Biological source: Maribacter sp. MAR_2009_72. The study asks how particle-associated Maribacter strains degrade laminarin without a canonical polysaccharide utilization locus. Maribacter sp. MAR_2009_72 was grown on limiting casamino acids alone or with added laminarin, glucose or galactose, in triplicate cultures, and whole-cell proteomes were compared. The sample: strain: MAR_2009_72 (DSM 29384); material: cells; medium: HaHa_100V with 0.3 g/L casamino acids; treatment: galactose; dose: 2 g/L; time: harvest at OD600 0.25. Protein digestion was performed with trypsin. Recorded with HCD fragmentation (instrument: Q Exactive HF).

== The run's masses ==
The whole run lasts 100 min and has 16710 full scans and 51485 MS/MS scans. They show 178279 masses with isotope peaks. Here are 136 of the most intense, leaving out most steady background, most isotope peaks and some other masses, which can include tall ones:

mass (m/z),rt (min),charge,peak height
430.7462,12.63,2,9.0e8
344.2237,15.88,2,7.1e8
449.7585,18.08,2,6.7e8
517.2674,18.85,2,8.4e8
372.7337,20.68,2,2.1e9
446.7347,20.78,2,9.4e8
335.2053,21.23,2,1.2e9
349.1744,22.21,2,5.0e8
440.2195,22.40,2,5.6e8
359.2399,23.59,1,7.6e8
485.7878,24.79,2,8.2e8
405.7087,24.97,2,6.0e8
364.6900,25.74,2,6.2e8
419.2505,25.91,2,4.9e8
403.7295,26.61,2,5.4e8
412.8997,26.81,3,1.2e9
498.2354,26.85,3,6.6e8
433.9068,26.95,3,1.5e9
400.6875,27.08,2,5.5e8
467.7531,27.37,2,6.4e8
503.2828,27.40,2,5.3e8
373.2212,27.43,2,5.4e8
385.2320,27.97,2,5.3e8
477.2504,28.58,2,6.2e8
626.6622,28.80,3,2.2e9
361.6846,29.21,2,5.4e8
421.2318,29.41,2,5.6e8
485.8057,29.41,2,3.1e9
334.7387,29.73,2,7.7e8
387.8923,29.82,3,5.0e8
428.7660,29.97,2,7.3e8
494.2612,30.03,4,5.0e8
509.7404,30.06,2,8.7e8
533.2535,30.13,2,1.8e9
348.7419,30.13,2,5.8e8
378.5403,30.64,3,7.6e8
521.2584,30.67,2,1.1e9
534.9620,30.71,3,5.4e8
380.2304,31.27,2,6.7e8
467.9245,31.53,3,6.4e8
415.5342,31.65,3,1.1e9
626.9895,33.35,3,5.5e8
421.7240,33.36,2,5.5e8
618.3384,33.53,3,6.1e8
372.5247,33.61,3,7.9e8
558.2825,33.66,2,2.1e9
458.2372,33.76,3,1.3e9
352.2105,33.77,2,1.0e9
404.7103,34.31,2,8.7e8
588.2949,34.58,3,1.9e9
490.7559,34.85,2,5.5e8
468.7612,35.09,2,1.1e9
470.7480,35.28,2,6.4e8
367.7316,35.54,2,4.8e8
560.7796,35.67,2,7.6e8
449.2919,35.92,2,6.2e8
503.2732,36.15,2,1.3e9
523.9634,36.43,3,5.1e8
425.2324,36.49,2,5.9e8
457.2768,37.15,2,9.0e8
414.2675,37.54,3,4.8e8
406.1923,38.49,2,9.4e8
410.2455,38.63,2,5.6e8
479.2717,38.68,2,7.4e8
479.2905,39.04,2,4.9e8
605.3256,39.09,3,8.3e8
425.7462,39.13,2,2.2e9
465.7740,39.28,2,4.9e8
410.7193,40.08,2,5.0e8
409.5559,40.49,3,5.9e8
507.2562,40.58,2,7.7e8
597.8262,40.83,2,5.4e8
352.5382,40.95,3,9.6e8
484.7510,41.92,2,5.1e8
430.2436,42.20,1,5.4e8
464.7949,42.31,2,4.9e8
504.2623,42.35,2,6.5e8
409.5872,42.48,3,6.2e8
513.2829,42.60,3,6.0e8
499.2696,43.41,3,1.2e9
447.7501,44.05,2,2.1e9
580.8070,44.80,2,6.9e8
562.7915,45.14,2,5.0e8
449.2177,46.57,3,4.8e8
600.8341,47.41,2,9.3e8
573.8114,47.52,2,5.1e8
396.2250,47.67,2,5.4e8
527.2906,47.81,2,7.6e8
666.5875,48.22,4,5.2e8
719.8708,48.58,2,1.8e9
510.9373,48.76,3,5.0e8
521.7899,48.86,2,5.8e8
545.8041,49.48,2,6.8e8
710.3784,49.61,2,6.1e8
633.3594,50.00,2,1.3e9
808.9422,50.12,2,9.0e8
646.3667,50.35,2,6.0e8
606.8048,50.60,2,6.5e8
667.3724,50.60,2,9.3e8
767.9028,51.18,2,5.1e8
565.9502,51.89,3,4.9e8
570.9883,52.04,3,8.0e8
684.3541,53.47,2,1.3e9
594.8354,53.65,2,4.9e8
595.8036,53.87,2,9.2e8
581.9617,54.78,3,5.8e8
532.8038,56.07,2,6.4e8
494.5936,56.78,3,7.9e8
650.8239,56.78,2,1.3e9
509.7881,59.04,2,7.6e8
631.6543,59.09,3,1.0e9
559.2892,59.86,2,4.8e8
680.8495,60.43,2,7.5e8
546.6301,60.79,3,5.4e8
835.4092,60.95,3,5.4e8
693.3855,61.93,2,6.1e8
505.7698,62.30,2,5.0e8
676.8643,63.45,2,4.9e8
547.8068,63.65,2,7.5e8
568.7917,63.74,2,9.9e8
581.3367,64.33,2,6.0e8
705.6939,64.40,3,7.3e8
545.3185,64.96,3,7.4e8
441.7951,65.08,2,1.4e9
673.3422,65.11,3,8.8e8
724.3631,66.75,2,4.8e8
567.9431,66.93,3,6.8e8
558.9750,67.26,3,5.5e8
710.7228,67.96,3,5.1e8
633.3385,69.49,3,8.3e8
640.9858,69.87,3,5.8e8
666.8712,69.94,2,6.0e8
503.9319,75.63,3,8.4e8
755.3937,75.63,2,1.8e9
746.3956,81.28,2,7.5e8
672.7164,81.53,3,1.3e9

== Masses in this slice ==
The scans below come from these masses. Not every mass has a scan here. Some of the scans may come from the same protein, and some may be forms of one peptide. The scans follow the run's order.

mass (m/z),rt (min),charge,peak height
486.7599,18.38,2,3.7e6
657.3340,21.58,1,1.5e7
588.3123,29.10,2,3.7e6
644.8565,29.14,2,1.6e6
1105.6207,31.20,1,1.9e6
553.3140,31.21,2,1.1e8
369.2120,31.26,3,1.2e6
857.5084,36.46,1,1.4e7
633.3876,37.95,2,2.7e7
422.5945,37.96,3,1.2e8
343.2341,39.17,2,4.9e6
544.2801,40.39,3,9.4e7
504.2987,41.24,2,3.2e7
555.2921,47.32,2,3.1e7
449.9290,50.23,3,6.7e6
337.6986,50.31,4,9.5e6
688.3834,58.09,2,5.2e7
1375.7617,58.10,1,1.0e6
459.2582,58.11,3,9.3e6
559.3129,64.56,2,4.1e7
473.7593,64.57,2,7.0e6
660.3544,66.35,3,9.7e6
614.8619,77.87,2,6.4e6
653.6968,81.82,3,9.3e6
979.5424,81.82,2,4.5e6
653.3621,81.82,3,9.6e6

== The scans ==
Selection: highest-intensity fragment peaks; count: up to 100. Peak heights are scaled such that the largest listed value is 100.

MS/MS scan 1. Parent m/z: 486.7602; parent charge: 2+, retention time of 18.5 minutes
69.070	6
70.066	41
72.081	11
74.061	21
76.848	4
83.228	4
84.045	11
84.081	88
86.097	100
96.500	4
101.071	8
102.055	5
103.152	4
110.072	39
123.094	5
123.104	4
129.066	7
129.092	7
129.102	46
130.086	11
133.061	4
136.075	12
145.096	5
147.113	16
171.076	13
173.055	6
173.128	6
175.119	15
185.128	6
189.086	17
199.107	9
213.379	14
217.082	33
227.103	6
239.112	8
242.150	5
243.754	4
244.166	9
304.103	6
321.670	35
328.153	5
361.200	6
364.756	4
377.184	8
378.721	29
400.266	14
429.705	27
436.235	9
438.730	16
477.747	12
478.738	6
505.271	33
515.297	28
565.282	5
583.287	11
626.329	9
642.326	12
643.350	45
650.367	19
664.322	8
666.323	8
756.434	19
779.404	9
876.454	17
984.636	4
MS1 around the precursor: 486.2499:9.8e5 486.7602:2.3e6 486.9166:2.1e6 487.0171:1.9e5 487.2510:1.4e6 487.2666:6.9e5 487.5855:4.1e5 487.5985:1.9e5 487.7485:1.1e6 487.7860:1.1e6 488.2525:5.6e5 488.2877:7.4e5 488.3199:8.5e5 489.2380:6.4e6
Identified fragments: 147.11 y(1) +K, 244.17 y(2) +P, 400.27 y(3) +R, 515.30 y(4) +D, 643.35 y(5) +Q, 756.43 y(6) +I, 378.72 y(6)^2, 436.24 y(7)^2 +D, 217.08 b(2) +TD, 129.10 y(1)-H2O, 130.09 y(1)-NH3, 626.33 y(5)-NH3, 74.06 a(1), 189.09 a(2), 242.15 internal IQ, 70.07 Imm-P, 84.05 Imm-Q-NH3, 84.08 Imm-K-NH3, 86.10 Imm-L/I, 101.07 Imm-Q
Peptide: TDIQDRPK 0.99

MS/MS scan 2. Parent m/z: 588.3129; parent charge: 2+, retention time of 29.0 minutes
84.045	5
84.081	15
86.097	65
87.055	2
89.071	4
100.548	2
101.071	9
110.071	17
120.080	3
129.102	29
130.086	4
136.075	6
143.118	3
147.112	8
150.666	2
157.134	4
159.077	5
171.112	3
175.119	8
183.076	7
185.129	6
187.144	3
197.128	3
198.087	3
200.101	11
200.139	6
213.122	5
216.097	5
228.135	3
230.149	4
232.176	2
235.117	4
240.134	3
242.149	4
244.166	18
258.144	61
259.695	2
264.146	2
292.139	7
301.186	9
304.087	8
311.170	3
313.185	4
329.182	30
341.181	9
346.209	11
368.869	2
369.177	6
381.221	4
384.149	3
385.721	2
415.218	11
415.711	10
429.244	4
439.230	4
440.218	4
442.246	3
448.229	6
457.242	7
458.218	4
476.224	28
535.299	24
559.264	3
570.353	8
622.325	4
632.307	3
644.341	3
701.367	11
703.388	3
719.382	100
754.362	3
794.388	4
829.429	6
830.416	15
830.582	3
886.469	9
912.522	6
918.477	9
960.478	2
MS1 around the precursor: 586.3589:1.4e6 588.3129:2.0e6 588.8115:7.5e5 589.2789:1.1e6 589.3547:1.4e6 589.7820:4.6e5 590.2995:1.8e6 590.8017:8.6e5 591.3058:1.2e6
Identified fragments: 147.11 y(1) +K, 244.17 y(2) +P, 381.22 y(3) +H, 535.30 y(5) +PG, 622.33 y(6) +S, 719.38 y(7) +P, 918.48 y(9) +AQ, 258.14 b(3) +SGL, 329.18 b(4) +A, 457.24 b(5) +Q, 129.10 y(1)-H2O, 130.09 y(1)-NH3, 701.37 y(7)-H2O, 829.43 y(8)-H2O, 830.42 y(8)-NH3, 415.22 y(8)-H2O^2, 415.71 y(8)-NH3^2, 240.13 b(3)-H2O, 311.17 b(4)-H2O, 439.23 b(5)-H2O, 440.22 b(5)-NH3, 458.22 b(10)-NH3^2, 230.15 a(3), 301.19 a(4), 429.24 a(5), 143.12 internal GL-CO, 157.13 internal LA-CO, 171.11 internal GL, 185.13 internal LA, 200.10 internal AQ, 235.12 internal HP, 242.15 internal GLA, 292.14 internal PGH, 313.19 internal LAQ, 476.22 internal PSPGH, 84.05 Imm-Q-NH3, 84.08 Imm-K-NH3, 86.10 Imm-L/I, 101.07 Imm-Q, 110.07 Imm-H
Peptide: SGLAQPSPGHPK 0.99

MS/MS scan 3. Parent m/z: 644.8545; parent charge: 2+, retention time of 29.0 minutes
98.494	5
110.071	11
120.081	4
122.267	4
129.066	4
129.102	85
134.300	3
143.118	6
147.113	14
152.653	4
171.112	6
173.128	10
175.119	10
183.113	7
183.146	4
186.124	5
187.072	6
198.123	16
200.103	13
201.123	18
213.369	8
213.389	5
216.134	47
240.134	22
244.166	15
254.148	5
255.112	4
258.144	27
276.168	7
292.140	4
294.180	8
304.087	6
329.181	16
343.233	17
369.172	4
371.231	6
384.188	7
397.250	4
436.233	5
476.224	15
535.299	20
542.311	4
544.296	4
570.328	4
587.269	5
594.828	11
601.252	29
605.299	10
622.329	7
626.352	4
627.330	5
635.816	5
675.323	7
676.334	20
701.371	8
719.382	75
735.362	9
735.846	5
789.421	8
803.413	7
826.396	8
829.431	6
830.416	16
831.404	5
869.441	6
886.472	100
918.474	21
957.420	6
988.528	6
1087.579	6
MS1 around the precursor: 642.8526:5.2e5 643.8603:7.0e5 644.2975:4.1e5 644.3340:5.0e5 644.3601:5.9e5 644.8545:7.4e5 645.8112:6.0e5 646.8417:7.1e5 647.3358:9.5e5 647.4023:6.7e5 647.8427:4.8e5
Against scan 2, the neutral mass is about 113.08 Da heavier. Recurring here: that scan's y(1), y(2), y(5), y(6), y(7) and y(9). Moved by the same mass: that scan's b(3) to 371.23 (b(4) here), b(5) to 570.33 (b(6) here).
Identified fragments: 147.11 y(1) +K, 244.17 y(2) +P, 535.30 y(5) +PGH, 622.33 y(6) +S, 719.38 y(7) +P, 918.47 y(9) +AQ, 201.12 b(2) +LS, 258.14 b(3) +G, 371.23 b(4) +L, 570.33 b(6) +AQ, 129.10 y(1)-H2O, 605.30 y(6)-NH3, 701.37 y(7)-H2O, 829.43 y(8)-H2O, 830.42 y(8)-NH3, 183.11 b(2)-H2O, 240.13 b(3)-H2O, 173.13 a(2), 343.23 a(4), 292.14 internal PGH, 329.18 internal SGLA, 384.19 internal AQPS, 476.22 internal PSPGH, 110.07 Imm-H
Peptide: LSGLAQPSPGHPK 0.99

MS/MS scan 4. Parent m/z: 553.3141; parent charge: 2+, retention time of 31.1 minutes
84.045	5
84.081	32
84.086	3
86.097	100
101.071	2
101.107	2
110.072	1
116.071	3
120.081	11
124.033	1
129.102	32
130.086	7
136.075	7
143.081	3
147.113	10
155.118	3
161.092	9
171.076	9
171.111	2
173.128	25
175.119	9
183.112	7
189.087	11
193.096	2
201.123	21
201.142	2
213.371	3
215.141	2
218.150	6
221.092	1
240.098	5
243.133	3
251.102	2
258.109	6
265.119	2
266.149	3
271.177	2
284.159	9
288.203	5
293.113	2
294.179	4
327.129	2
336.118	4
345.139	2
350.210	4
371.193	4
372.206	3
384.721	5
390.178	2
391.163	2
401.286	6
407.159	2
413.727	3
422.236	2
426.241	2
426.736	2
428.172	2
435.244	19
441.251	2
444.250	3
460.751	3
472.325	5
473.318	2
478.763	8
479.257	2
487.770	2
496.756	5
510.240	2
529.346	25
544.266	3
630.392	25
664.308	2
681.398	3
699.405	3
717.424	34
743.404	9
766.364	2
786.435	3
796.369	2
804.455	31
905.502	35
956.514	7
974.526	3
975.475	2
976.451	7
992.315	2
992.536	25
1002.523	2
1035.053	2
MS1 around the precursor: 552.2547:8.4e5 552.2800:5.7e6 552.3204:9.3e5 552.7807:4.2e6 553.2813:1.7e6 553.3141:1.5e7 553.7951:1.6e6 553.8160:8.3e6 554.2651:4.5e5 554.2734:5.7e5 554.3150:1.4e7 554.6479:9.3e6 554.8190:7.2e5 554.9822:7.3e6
Identified fragments: 175.12 y(1) +R, 288.20 y(2) +L, 401.29 y(3) +I, 472.33 y(4) +A, 529.35 y(5) +G, 630.39 y(6) +T, 717.42 y(7) +S, 804.46 y(8) +S, 905.50 y(9) +T, 992.54 y(10) +S, 201.12 b(2) +IS, 271.18 y(2)-NH3, 350.21 y(7)-H2O^2, 444.25 y(9)-H2O^2, 974.53 y(10)-H2O, 487.77 y(10)-H2O^2, 183.11 b(2)-H2O, 284.16 b(3)-H2O, 371.19 b(4)-H2O, 173.13 a(2), 161.09 internal ST-CO, 171.08 internal ST-H2O, 189.09 internal ST, 86.10 Imm-L/I
Peptide: ISTSSTGAILR 0.99

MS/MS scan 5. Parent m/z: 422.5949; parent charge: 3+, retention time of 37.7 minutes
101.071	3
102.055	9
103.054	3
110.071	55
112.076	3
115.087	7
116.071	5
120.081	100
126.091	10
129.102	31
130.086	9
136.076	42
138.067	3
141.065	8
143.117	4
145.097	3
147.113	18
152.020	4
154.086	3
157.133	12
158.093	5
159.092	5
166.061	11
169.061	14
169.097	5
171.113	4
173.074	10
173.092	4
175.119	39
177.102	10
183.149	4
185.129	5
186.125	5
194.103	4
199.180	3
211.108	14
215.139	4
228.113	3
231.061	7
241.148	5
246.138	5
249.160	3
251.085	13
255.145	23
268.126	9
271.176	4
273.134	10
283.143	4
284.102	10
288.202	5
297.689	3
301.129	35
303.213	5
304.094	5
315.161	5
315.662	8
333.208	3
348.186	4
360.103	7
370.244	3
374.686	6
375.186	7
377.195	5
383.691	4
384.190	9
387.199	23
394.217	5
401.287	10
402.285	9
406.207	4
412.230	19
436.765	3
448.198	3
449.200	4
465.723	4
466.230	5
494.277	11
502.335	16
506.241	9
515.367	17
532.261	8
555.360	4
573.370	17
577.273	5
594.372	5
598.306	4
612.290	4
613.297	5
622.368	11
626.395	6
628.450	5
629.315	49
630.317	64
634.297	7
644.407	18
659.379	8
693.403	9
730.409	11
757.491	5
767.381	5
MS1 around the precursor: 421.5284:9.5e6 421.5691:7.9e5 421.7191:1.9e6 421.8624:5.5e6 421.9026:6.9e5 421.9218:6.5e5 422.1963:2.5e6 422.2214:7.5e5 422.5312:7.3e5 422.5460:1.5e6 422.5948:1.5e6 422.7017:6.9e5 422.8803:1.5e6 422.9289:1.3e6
Identified fragments: 175.12 y(1) +R, 288.20 y(2) +L, 401.29 y(3) +L, 502.34 y(4) +T, 573.37 y(5) +A, 644.41 y(6) +A, 757.49 y(7) +L, 412.23 b(4), 255.15 b(5)^2 +P, 622.37 b(6) +L, 693.40 b(7) +A, 158.09 y(1)-NH3, 271.18 y(2)-NH3, 555.36 y(5)-H2O, 626.40 y(6)-H2O, 370.24 y(7)-H2O^2, 394.22 b(4)-H2O, 246.14 b(5)-H2O^2, 594.37 a(6)
Peptide: GRPTPLAATLLR 0.99

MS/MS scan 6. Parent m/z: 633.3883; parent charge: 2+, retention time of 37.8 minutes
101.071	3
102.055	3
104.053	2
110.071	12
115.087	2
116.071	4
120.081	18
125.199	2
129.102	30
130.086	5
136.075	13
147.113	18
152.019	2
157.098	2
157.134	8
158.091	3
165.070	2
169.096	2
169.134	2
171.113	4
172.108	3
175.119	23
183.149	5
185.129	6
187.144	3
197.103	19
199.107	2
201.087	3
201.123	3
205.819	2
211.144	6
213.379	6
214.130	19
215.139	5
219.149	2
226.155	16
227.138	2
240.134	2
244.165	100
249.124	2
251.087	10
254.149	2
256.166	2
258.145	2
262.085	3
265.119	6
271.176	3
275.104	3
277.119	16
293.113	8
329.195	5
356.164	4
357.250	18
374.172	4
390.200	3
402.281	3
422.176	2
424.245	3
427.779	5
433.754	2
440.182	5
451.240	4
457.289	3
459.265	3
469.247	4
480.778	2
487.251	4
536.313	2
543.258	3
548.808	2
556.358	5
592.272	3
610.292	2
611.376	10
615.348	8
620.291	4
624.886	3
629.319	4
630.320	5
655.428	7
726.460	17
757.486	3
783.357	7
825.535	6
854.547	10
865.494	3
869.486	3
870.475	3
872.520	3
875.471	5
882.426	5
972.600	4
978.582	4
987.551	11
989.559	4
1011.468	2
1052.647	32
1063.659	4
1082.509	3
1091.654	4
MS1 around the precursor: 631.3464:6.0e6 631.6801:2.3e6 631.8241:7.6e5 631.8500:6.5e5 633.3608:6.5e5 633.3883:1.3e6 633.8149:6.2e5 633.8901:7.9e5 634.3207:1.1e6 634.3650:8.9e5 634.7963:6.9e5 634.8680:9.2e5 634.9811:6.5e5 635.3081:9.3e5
Identified fragments: 175.12 y(1) +R, 757.49 y(7), 854.55 y(8) +P, 427.78 y(8)^2, 1052.65 y(10) +PT, 214.13 b(2) +GR, 865.49 b(9), 978.58 b(10) +L, 1091.65 b(11) +L, 158.09 y(1)-NH3, 271.18 y(2)-NH3, 197.10 b(2)-NH3, 424.25 b(9)-H2O^2, 480.78 b(10)-H2O^2, 1063.66 a(11), 624.89 prec-NH3^2
Peptide: GRPTPLAATLLR 0.99

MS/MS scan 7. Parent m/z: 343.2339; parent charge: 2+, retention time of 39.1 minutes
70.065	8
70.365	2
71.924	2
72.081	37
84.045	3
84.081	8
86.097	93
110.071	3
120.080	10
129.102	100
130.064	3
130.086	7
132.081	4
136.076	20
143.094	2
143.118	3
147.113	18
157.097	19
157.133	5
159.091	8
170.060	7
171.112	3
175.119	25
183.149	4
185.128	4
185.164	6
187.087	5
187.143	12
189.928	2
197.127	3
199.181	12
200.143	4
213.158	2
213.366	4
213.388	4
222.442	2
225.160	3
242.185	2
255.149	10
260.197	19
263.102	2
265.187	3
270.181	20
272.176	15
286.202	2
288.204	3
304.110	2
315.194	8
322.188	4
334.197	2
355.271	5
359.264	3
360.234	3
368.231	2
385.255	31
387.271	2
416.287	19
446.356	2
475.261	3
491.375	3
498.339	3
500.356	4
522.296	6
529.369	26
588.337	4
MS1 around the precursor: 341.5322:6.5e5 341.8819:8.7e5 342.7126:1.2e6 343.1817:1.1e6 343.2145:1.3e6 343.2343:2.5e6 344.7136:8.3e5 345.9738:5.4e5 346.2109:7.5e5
Identified fragments: 147.11 y(1) +K, 260.20 y(2) +L, 359.26 y(3) +V, 416.29 y(4) +G, 529.37 y(5) +L, 265.19 y(5)^2, 157.10 b(2) +GV, 270.18 b(3) +L, 130.09 y(1)-NH3, 129.10 a(2), 242.19 a(3), 143.12 internal LG-CO, 171.11 internal LG, 185.16 internal VL-CO, 213.16 internal VL, 72.08 Imm-V, 84.08 Imm-K-NH3, 86.10 Imm-L/I
Peptide: GVLGVLK 0.98

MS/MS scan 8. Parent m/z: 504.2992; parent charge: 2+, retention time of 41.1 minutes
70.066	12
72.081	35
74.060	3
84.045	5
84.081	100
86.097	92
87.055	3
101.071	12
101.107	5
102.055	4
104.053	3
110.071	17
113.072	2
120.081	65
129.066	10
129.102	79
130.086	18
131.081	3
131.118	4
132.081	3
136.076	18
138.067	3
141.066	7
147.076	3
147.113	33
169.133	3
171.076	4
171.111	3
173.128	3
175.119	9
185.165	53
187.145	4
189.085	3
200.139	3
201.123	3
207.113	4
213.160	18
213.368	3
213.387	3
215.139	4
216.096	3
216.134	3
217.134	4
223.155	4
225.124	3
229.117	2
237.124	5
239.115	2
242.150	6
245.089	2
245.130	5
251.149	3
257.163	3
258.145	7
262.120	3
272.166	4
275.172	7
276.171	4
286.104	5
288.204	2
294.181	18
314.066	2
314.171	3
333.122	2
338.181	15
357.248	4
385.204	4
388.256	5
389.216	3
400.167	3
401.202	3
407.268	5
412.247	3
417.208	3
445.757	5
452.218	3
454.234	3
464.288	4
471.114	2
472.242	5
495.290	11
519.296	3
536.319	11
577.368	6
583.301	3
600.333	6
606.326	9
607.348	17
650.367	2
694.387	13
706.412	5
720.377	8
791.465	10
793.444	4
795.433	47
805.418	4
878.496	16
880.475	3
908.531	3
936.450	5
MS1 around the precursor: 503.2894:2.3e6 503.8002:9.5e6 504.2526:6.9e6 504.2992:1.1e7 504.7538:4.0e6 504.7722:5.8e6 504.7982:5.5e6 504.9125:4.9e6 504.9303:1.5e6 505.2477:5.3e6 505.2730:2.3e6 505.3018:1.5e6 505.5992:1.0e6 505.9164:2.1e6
Identified fragments: 175.12 y(1) +R, 288.20 y(2) +I, 536.32 y(4) +TF, 607.35 y(5) +A, 694.39 y(6) +S, 795.43 y(7) +T, 908.53 y(8) +L, 213.16 b(2) +VL, 519.30 y(4)-NH3, 389.22 y(7)-H2O^2, 445.76 y(8)-H2O^2, 185.17 a(2), 495.29 prec-H2O^2, 72.08 Imm-V, 74.06 Imm-T, 86.10 Imm-L/I, 120.08 Imm-F
Peptide: VLTSATFIR 0.99

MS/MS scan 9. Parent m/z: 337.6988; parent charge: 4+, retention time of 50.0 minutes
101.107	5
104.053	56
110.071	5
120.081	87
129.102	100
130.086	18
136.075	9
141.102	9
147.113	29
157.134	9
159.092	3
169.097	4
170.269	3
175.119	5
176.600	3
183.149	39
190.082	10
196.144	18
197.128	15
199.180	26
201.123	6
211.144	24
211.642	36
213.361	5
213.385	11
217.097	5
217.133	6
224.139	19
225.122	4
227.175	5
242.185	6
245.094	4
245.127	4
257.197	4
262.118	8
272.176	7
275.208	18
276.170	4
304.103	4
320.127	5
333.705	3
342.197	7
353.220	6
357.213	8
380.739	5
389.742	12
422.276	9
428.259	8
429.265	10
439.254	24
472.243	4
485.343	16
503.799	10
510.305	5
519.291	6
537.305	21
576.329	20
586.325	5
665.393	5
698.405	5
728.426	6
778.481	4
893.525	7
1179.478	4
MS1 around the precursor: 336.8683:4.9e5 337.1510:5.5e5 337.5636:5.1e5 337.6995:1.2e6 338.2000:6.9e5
Identified fragments: 147.11 y(1) +K, 275.21 y(2) +K, 422.28 y(3) +F, 211.64 y(3)^2, 537.31 y(4) +D, 665.39 y(5) +K, 778.48 y(6) +L, 389.74 y(6)^2, 503.80 y(8)^2 +LD, 129.10 y(1)-H2O, 130.09 y(1)-NH3, 257.20 y(2)-H2O, 519.29 y(4)-H2O, 380.74 y(6)-H2O^2, 357.21 internal DLK, 439.25 internal PLLD, 472.24 internal DLKD, 101.11 Imm-K, 104.05 Imm-M, 120.08 Imm-F
Peptide: MPLLDLKDFKK 0.99

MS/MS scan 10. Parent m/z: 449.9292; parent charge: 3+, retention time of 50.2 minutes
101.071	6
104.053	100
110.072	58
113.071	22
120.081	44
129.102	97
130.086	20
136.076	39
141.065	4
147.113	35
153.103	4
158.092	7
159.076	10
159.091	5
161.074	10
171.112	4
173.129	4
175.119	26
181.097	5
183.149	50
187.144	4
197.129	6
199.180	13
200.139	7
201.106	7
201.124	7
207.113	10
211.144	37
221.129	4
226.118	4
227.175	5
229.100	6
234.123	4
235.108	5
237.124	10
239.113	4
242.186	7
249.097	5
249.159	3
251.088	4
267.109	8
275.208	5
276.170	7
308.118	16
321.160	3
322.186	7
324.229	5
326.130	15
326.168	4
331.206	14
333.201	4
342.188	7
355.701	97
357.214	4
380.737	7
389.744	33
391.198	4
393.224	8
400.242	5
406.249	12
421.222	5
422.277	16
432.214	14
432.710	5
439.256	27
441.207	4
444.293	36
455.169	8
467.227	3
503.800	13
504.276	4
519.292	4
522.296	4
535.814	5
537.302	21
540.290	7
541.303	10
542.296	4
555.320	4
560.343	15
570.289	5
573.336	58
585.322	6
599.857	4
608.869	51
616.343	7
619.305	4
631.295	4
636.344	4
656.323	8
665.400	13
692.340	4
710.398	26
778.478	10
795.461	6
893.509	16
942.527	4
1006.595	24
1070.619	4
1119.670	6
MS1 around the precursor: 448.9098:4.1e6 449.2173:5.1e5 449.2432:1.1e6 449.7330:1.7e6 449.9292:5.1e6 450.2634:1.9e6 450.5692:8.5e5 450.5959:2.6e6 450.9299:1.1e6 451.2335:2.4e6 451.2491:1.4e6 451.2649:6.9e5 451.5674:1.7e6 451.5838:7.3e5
The same neutral mass as scan 9, at another charge and at about the same time. The peaks in common include scan 9's y(1), y(2), y(3), y(4), y(5), y(6), y(6)^2 and y(8)^2.
Identified fragments: 147.11 y(1) +K, 275.21 y(2) +K, 422.28 y(3) +F, 537.30 y(4) +D, 665.40 y(5) +K, 333.20 y(5)^2, 778.48 y(6) +L, 389.74 y(6)^2, 893.51 y(7) +D, 1006.60 y(8) +L, 503.80 y(8)^2, 1119.67 y(9) +L, 560.34 y(9)^2, 608.87 y(10)^2 +P, 406.25 y(10)^3, 229.10 b(2) +MP, 342.19 b(3) +L, 570.29 b(5) +LD, 129.10 y(1)-H2O, 130.09 y(1)-NH3, 519.29 y(4)-H2O, 380.74 y(6)-H2O^2, 599.86 y(10)-H2O^2, 201.11 a(2), 324.23 internal PLL, 357.21 internal DLK, 391.20 internal KDF, 439.26 internal PLLD, 104.05 Imm-M, 120.08 Imm-F
Peptide: MPLLDLKDFKK 0.99

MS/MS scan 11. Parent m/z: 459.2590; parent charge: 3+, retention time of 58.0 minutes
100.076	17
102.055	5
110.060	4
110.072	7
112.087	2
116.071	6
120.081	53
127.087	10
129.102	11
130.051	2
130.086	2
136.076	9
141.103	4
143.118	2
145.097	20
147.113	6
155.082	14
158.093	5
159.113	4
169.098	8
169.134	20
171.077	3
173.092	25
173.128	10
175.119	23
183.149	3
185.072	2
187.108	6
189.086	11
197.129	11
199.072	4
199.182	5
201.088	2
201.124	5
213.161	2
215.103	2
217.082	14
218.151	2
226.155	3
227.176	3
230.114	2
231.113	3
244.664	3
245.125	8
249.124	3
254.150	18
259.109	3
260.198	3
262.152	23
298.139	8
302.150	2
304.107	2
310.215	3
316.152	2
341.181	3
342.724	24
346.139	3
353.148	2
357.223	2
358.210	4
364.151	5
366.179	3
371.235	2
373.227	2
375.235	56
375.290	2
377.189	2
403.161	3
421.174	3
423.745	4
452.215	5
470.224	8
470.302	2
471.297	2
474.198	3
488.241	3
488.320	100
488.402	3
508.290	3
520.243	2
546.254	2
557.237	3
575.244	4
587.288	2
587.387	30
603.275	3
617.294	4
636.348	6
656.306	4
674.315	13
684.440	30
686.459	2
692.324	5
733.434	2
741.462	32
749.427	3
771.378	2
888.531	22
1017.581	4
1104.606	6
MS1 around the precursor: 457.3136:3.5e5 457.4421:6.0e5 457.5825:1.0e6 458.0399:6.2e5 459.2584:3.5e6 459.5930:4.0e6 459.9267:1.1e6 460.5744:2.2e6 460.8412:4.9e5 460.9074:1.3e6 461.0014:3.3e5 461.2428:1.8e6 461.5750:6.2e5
Identified fragments: 175.12 y(1) +R, 262.15 y(2) +S, 375.24 y(3) +L, 488.32 y(4) +L, 244.66 y(4)^2, 587.39 y(5) +V, 684.44 y(6) +P, 342.72 y(6)^2, 741.46 y(7) +G, 371.24 y(7)^2, 888.53 y(8) +F, 1017.58 y(9) +E, 1104.61 y(10) +S, 173.09 b(2) +AT, 692.32 b(7), 158.09 y(1)-NH3, 245.13 y(2)-NH3, 357.22 y(3)-H2O, 358.21 y(3)-NH3, 471.30 y(4)-NH3, 155.08 b(2)-H2O, 254.15 b(3)-H2O, 341.18 b(4)-H2O, 470.22 b(5)-H2O, 617.29 b(6)-H2O, 674.32 b(7)-H2O, 145.10 a(2), 159.11 internal VS-CO, 169.10 internal VS-H2O, 169.13 internal PV-CO, 173.13 internal TV-CO, 187.11 internal VS, 189.09 internal SE-CO, 197.13 internal PV, 199.07 internal SE-H2O, 199.18 internal LL-CO, 201.12 internal TV, 213.16 internal VL, 217.08 internal SE, 227.18 internal LL, 298.14 internal VSE-H2O, 302.15 internal FGP, 310.22 internal PVL, 316.15 internal VSE, 346.14 internal SEF-H2O, 364.15 internal SEF, 421.17 internal SEFG, 102.06 Imm-E, 112.09 Imm-R-NH3, 120.08 Imm-F
Peptide: ATVSEFGPVLLSR 0.99

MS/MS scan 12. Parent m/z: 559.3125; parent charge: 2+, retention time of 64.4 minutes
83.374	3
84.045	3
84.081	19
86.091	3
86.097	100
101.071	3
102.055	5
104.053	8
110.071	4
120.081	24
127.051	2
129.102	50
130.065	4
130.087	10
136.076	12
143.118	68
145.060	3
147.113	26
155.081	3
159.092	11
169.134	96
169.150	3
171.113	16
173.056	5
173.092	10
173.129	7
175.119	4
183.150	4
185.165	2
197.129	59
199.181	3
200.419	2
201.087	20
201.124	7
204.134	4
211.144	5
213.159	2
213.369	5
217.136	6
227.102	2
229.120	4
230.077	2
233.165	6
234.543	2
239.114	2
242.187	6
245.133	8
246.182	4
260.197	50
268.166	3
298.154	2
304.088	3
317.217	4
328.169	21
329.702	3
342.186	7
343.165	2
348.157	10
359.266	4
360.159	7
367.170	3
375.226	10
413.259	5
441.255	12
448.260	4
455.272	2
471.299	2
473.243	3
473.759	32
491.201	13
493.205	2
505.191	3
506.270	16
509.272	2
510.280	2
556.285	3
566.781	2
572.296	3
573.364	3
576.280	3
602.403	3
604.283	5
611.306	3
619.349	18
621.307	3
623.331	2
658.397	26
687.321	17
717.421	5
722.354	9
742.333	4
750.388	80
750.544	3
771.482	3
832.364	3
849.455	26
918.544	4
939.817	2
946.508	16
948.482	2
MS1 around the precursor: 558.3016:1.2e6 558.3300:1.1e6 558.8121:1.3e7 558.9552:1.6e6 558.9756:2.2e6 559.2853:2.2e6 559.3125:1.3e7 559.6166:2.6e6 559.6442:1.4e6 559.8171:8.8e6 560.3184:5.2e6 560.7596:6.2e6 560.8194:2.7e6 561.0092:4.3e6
Identified fragments: 147.11 y(1) +K, 260.20 y(2) +L, 375.23 y(3) +D, 506.27 y(4) +M, 619.35 y(5) +L, 750.39 y(6) +M, 849.46 y(7) +V, 946.51 y(8) +P, 473.76 y(8)^2, 171.11 b(2) +GI, 268.17 b(3) +P, 129.10 y(1)-H2O, 130.09 y(1)-NH3, 242.19 y(2)-H2O, 143.12 a(2), 169.13 internal PV-CO, 183.15 internal IP-CO, 197.13 internal PV, 201.12 internal DL-CO, 211.14 internal IP, 217.14 internal ML-CO, 229.12 internal DL, 245.13 internal ML, 328.17 internal PVM, 360.16 internal LMD, 441.26 internal IPVM, 473.24 internal LMDL, 491.20 internal MLMD, 572.30 internal PVMLM, 687.32 internal PVMLMD, 84.08 Imm-K-NH3, 86.10 Imm-L/I, 104.05 Imm-M
Peptide: GIPVMLMDLK as its M+1 isotope 0.99

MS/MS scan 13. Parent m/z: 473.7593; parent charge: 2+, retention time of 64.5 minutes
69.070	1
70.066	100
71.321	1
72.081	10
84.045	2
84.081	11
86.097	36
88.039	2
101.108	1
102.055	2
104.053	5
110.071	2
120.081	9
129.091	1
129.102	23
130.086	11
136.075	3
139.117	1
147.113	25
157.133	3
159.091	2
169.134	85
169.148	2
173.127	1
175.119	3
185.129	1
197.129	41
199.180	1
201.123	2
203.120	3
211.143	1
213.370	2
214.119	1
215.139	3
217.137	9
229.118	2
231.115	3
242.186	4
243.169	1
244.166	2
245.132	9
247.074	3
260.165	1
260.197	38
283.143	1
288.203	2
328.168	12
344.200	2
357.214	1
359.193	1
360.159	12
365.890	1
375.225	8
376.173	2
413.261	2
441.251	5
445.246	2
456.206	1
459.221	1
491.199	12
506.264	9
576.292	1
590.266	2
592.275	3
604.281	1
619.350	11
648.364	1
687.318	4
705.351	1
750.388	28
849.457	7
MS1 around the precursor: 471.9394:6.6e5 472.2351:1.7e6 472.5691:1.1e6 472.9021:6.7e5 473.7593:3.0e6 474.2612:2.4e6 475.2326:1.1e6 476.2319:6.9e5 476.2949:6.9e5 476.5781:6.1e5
Identified fragments: 147.11 y(1) +K, 260.20 y(2) +L, 375.23 y(3) +D, 506.26 y(4) +M, 619.35 y(5) +L, 750.39 y(6) +M, 849.46 y(7) +V, 197.13 b(2) +PV, 328.17 b(3) +M, 441.25 b(4) +L, 687.32 b(6) +MD, 129.10 y(1)-H2O, 130.09 y(1)-NH3, 242.19 y(2)-H2O, 243.17 y(2)-NH3, 357.21 y(3)-H2O, 169.13 a(2), 413.26 a(4), 201.12 internal DL-CO, 203.12 internal VM-CO, 217.14 internal ML-CO, 229.12 internal DL, 231.12 internal VM, 245.13 internal ML, 247.07 internal MD, 344.20 internal VML, 360.16 internal LMD, 376.17 internal MLM, 491.20 internal MLMD, 70.07 Imm-P, 72.08 Imm-V, 84.08 Imm-K-NH3, 86.10 Imm-L/I, 88.04 Imm-D, 101.11 Imm-K, 104.05 Imm-M
Peptide: PVMLMDLK 0.99

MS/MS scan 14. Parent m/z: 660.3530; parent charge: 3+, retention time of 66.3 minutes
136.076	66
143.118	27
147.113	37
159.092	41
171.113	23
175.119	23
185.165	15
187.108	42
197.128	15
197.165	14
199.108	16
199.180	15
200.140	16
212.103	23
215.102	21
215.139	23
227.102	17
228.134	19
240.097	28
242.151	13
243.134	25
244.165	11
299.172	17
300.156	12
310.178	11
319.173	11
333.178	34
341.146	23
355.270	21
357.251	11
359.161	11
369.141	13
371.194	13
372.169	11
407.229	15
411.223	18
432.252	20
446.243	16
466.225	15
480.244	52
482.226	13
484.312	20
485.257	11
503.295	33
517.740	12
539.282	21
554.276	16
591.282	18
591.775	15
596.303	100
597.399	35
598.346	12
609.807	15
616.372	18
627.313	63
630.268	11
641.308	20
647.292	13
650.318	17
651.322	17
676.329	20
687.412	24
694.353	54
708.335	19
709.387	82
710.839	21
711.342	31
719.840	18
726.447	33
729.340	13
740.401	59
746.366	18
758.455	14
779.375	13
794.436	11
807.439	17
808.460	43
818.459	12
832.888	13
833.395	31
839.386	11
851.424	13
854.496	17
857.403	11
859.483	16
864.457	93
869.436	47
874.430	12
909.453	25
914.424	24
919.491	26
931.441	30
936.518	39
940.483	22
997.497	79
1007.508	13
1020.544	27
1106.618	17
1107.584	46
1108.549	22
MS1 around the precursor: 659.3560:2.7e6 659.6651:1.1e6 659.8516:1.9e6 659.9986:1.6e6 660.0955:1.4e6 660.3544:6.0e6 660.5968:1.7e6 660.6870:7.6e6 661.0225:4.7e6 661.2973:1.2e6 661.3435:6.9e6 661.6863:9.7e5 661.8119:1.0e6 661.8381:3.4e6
Identified fragments: 147.11 y(1) +K, 333.18 y(3) +GE, 480.24 y(4) +F, 627.31 y(5) +F, 740.40 y(6) +L, 869.44 y(7) +E, 940.48 y(8) +A, 997.50 y(9) +G, 355.27 b(3) +KII, 484.31 b(4) +E, 597.40 b(5) +L, 726.45 b(6) +E, 854.50 b(7) +Q, 851.42 y(7)-H2O, 554.28 y(10)-H2O^2, 371.19 internal LEQ, 485.26 internal IELE
Peptide: KIIELEQQGAELFFGEK 0.99

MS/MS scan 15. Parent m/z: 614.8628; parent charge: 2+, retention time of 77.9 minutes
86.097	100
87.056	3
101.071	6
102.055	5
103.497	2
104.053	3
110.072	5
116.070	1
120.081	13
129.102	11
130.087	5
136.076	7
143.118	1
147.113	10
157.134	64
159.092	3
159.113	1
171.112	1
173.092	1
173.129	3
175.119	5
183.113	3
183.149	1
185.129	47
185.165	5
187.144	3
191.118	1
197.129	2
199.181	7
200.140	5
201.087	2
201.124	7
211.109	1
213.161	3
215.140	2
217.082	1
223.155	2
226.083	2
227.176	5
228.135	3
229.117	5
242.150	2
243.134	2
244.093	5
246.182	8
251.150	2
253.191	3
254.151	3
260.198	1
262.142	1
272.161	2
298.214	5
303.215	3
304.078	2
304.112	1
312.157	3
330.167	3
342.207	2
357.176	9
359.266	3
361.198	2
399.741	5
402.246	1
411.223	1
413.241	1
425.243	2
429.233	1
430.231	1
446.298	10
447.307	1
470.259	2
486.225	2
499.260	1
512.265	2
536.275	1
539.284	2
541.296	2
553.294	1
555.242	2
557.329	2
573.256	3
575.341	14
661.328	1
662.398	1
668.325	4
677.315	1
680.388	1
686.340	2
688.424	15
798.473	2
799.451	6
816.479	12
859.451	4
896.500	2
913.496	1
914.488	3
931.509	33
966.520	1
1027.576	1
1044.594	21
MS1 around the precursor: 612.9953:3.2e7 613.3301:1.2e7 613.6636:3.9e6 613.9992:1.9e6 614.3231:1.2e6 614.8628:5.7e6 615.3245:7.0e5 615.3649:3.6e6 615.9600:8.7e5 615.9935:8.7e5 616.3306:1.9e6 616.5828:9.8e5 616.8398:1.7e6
Identified fragments: 147.11 y(1) +K, 246.18 y(2) +V, 359.27 y(3) +I, 446.30 y(4) +S, 575.34 y(5) +E, 688.42 y(6) +I, 816.48 y(7) +Q, 931.51 y(8) +D, 1044.59 y(9) +L, 185.13 b(2) +AL, 298.21 b(3) +L, 413.24 b(4) +D, 541.30 b(5) +Q, 129.10 y(1)-H2O, 130.09 y(1)-NH3, 557.33 y(5)-H2O, 798.47 y(7)-H2O, 799.45 y(7)-NH3, 399.74 y(7)-H2O^2, 913.50 y(8)-H2O, 914.49 y(8)-NH3, 1027.58 y(9)-NH3, 966.52 b(9)-NH3, 157.13 a(2), 173.13 internal SI-CO, 183.11 internal SI-H2O, 185.17 internal IV-CO, 199.18 internal LL-CO, 201.12 internal SI, 213.16 internal IV, 215.14 internal IE-CO, 217.08 internal ES, 227.18 internal LL, 229.12 internal LD, 242.15 internal QI, 243.13 internal IE, 244.09 internal DQ, 312.16 internal IES-H2O, 330.17 internal IES, 357.18 internal LDQ, 429.23 internal ESIV, 470.26 internal LLDQ, 86.10 Imm-L/I, 101.07 Imm-Q, 102.06 Imm-E
Peptide: ALLDQIESIVK 0.99

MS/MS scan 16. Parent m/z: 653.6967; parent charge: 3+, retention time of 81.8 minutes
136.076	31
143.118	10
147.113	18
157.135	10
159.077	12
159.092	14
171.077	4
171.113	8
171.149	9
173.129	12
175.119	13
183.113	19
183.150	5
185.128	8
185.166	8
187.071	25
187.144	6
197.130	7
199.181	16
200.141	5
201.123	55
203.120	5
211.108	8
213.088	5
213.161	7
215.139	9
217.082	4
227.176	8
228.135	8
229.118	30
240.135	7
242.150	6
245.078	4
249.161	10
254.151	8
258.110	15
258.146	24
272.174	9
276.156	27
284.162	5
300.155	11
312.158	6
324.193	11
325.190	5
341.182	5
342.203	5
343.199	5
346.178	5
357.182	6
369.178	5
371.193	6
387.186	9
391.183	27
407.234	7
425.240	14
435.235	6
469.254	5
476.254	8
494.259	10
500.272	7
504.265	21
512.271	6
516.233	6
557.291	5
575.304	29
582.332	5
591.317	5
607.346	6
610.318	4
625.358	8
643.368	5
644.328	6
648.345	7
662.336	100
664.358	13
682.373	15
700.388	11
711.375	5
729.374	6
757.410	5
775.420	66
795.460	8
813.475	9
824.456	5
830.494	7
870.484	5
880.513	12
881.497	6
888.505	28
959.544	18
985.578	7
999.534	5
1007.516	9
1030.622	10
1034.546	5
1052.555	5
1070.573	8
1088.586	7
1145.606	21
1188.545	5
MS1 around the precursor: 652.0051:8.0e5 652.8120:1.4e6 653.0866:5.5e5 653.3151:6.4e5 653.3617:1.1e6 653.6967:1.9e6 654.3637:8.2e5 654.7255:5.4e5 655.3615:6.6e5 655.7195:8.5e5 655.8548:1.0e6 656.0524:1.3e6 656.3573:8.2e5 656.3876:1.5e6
Identified fragments: 147.11 y(1) +K, 276.16 y(2) +E, 391.18 y(3) +D, 504.27 y(4) +L, 575.30 y(5) +A, 662.34 y(6) +S, 775.42 y(7) +I, 888.51 y(8) +L, 959.54 y(9) +A, 1088.59 y(10) +E, 1145.61 y(11) +G, 229.12 b(2) +EV, 342.20 b(3) +L, 643.37 b(6) +TSL, 700.39 b(7) +G, 813.48 b(8) +I, 999.53 b(10) +GE, 1070.57 b(11) +A, 258.15 y(2)-H2O, 557.29 y(5)-H2O, 644.33 y(6)-H2O, 757.41 y(7)-H2O, 211.11 b(2)-H2O, 324.19 b(3)-H2O, 425.24 b(4)-H2O, 512.27 b(5)-H2O, 625.36 b(6)-H2O, 682.37 b(7)-H2O, 795.46 b(8)-H2O, 1052.56 b(11)-H2O, 201.12 a(2), 143.12 internal LG-CO, 157.14 internal AL-CO, 159.08 internal SA, 171.11 internal LG, 185.13 internal AL, 185.17 internal VL-CO, 187.07 internal GE, 187.14 internal LT-CO, 197.13 internal LT-H2O, 199.18 internal LI-CO, 213.16 internal VL, 215.14 internal LT, 217.08 internal DE-CO, 227.18 internal LI, 228.14 internal GIG, 245.08 internal DE, 258.11 internal GEA, 300.16 internal IGE, 371.19 internal IGEA, 387.19 internal SALD
Peptide: EVLTSLGIGEALISALDEK as its M+1 isotope 0.99

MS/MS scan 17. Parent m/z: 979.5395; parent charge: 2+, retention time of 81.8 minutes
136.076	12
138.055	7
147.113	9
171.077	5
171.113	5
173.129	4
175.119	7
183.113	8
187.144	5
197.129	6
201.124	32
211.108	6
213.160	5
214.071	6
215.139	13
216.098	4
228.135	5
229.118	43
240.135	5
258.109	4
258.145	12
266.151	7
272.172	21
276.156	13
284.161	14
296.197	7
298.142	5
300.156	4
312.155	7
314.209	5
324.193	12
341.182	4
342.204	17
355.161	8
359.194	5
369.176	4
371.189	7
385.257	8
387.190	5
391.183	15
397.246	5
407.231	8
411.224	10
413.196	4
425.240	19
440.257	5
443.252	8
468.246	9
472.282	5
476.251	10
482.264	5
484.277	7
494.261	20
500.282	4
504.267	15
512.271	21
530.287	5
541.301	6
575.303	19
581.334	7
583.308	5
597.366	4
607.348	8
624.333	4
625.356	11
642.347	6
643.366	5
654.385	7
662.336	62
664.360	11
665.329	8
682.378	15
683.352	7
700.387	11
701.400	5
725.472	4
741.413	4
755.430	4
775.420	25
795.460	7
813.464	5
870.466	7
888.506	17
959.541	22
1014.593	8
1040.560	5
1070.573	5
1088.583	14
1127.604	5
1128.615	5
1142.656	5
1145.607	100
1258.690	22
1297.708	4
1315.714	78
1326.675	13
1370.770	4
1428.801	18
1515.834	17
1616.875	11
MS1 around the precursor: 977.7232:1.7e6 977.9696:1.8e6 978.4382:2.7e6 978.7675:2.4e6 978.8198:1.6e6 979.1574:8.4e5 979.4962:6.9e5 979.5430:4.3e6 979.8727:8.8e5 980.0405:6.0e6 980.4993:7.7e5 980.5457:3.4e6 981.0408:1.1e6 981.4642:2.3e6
Identified fragments: 147.11 y(1) +K, 276.16 y(2) +E, 391.18 y(3) +D, 504.27 y(4) +L, 575.30 y(5) +A, 662.34 y(6) +S, 775.42 y(7) +I, 888.51 y(8) +L, 959.54 y(9) +A, 1088.58 y(10) +E, 1145.61 y(11) +G, 1258.69 y(12) +I, 1315.71 y(13) +G, 1428.80 y(14) +L, 1515.83 y(15) +S, 1616.88 y(16) +T, 229.12 b(2) +EV, 342.20 b(3) +L, 443.25 b(4) +T, 530.29 b(5) +S, 643.37 b(6) +L, 700.39 b(7) +G, 1070.57 b(11), 258.15 y(2)-H2O, 1127.60 y(11)-H2O, 1297.71 y(13)-H2O, 211.11 b(2)-H2O, 324.19 b(3)-H2O, 425.24 b(4)-H2O, 512.27 b(5)-H2O, 625.36 b(6)-H2O, 682.38 b(7)-H2O, 795.46 b(8)-H2O, 201.12 a(2), 314.21 a(3), 171.11 internal LG, 187.14 internal LT-CO, 197.13 internal LT-H2O, 213.16 internal VL, 215.14 internal LT, 228.14 internal GIG, 258.11 internal GEA, 300.16 internal IGE, 359.19 internal TSLG, 387.19 internal SALD, 1128.62 y(11)-H2O isotope
Peptide: EVLTSLGIGEALISALDEK 0.99

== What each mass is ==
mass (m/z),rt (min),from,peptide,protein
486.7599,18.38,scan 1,TDIQDRPK,Helicase HerA-like C-terminal domain-containing protein (A0ABY0UQF2)
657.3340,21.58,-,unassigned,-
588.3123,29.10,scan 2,SGLAQPSPGHPK,a variant or close relative of Helicase HerA-like C-terminal domain-containing protein (A0ABY0UQF2)
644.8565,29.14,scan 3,LSGLAQPSPGHPK,a variant or close relative of Helicase HerA-like C-terminal domain-containing protein (A0ABY0UQF2)
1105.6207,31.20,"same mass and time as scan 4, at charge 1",ISTSSTGAILR,Helicase HerA-like C-terminal domain-containing protein (A0ABY0UQF2)
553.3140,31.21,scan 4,ISTSSTGAILR,Helicase HerA-like C-terminal domain-containing protein (A0ABY0UQF2)
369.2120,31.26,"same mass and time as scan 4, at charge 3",ISTSSTGAILR,Helicase HerA-like C-terminal domain-containing protein (A0ABY0UQF2)
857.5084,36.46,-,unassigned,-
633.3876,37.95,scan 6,GRPTPLAATLLR,Helicase HerA-like C-terminal domain-containing protein (A0ABY0UQF2)
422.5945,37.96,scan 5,GRPTPLAATLLR,Helicase HerA-like C-terminal domain-containing protein (A0ABY0UQF2)
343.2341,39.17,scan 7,GVLGVLK,Helicase HerA-like C-terminal domain-containing protein (A0ABY0UQF2)
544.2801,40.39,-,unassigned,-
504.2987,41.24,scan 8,VLTSATFIR,Helicase HerA-like C-terminal domain-containing protein (A0ABY0UQF2)
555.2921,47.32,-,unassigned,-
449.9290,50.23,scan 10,MPLLDLKDFKK,Helicase HerA-like C-terminal domain-containing protein (A0ABY0UQF2)
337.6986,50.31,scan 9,MPLLDLKDFKK,Helicase HerA-like C-terminal domain-containing protein (A0ABY0UQF2)
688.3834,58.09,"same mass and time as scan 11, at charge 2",ATVSEFGPVLLSR,Helicase HerA-like C-terminal domain-containing protein (A0ABY0UQF2)
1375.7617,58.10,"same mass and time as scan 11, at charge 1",ATVSEFGPVLLSR,Helicase HerA-like C-terminal domain-containing protein (A0ABY0UQF2)
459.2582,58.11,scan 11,ATVSEFGPVLLSR,Helicase HerA-like C-terminal domain-containing protein (A0ABY0UQF2)
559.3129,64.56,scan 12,GIPVMLMDLK as its M+1 isotope,Helicase HerA-like C-terminal domain-containing protein (A0ABY0UQF2)
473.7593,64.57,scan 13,PVMLMDLK,Helicase HerA-like C-terminal domain-containing protein (A0ABY0UQF2)
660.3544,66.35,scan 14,KIIELEQQGAELFFGEK,Helicase HerA-like C-terminal domain-containing protein (A0ABY0UQF2)
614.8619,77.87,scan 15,ALLDQIESIVK,Helicase HerA-like C-terminal domain-containing protein (A0ABY0UQF2)
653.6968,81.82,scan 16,EVLTSLGIGEALISALDEK as its M+1 isotope,Helicase HerA-like C-terminal domain-containing protein (A0ABY0UQF2)
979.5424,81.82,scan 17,EVLTSLGIGEALISALDEK,Helicase HerA-like C-terminal domain-containing protein (A0ABY0UQF2)
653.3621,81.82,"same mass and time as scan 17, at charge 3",EVLTSLGIGEALISALDEK,Helicase HerA-like C-terminal domain-containing protein (A0ABY0UQF2)

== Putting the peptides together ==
- Scans 1, 2, 3, 4, 5, 6, 7, 8, 9, 10, 11, 12, 13, 14, 15, 16 and 17: 14 peptides of Helicase HerA-like C-terminal domain-containing protein (SAMN05192545_2609, A0ABY0UQF2, Maribacter dokdonensis) or of its close relatives.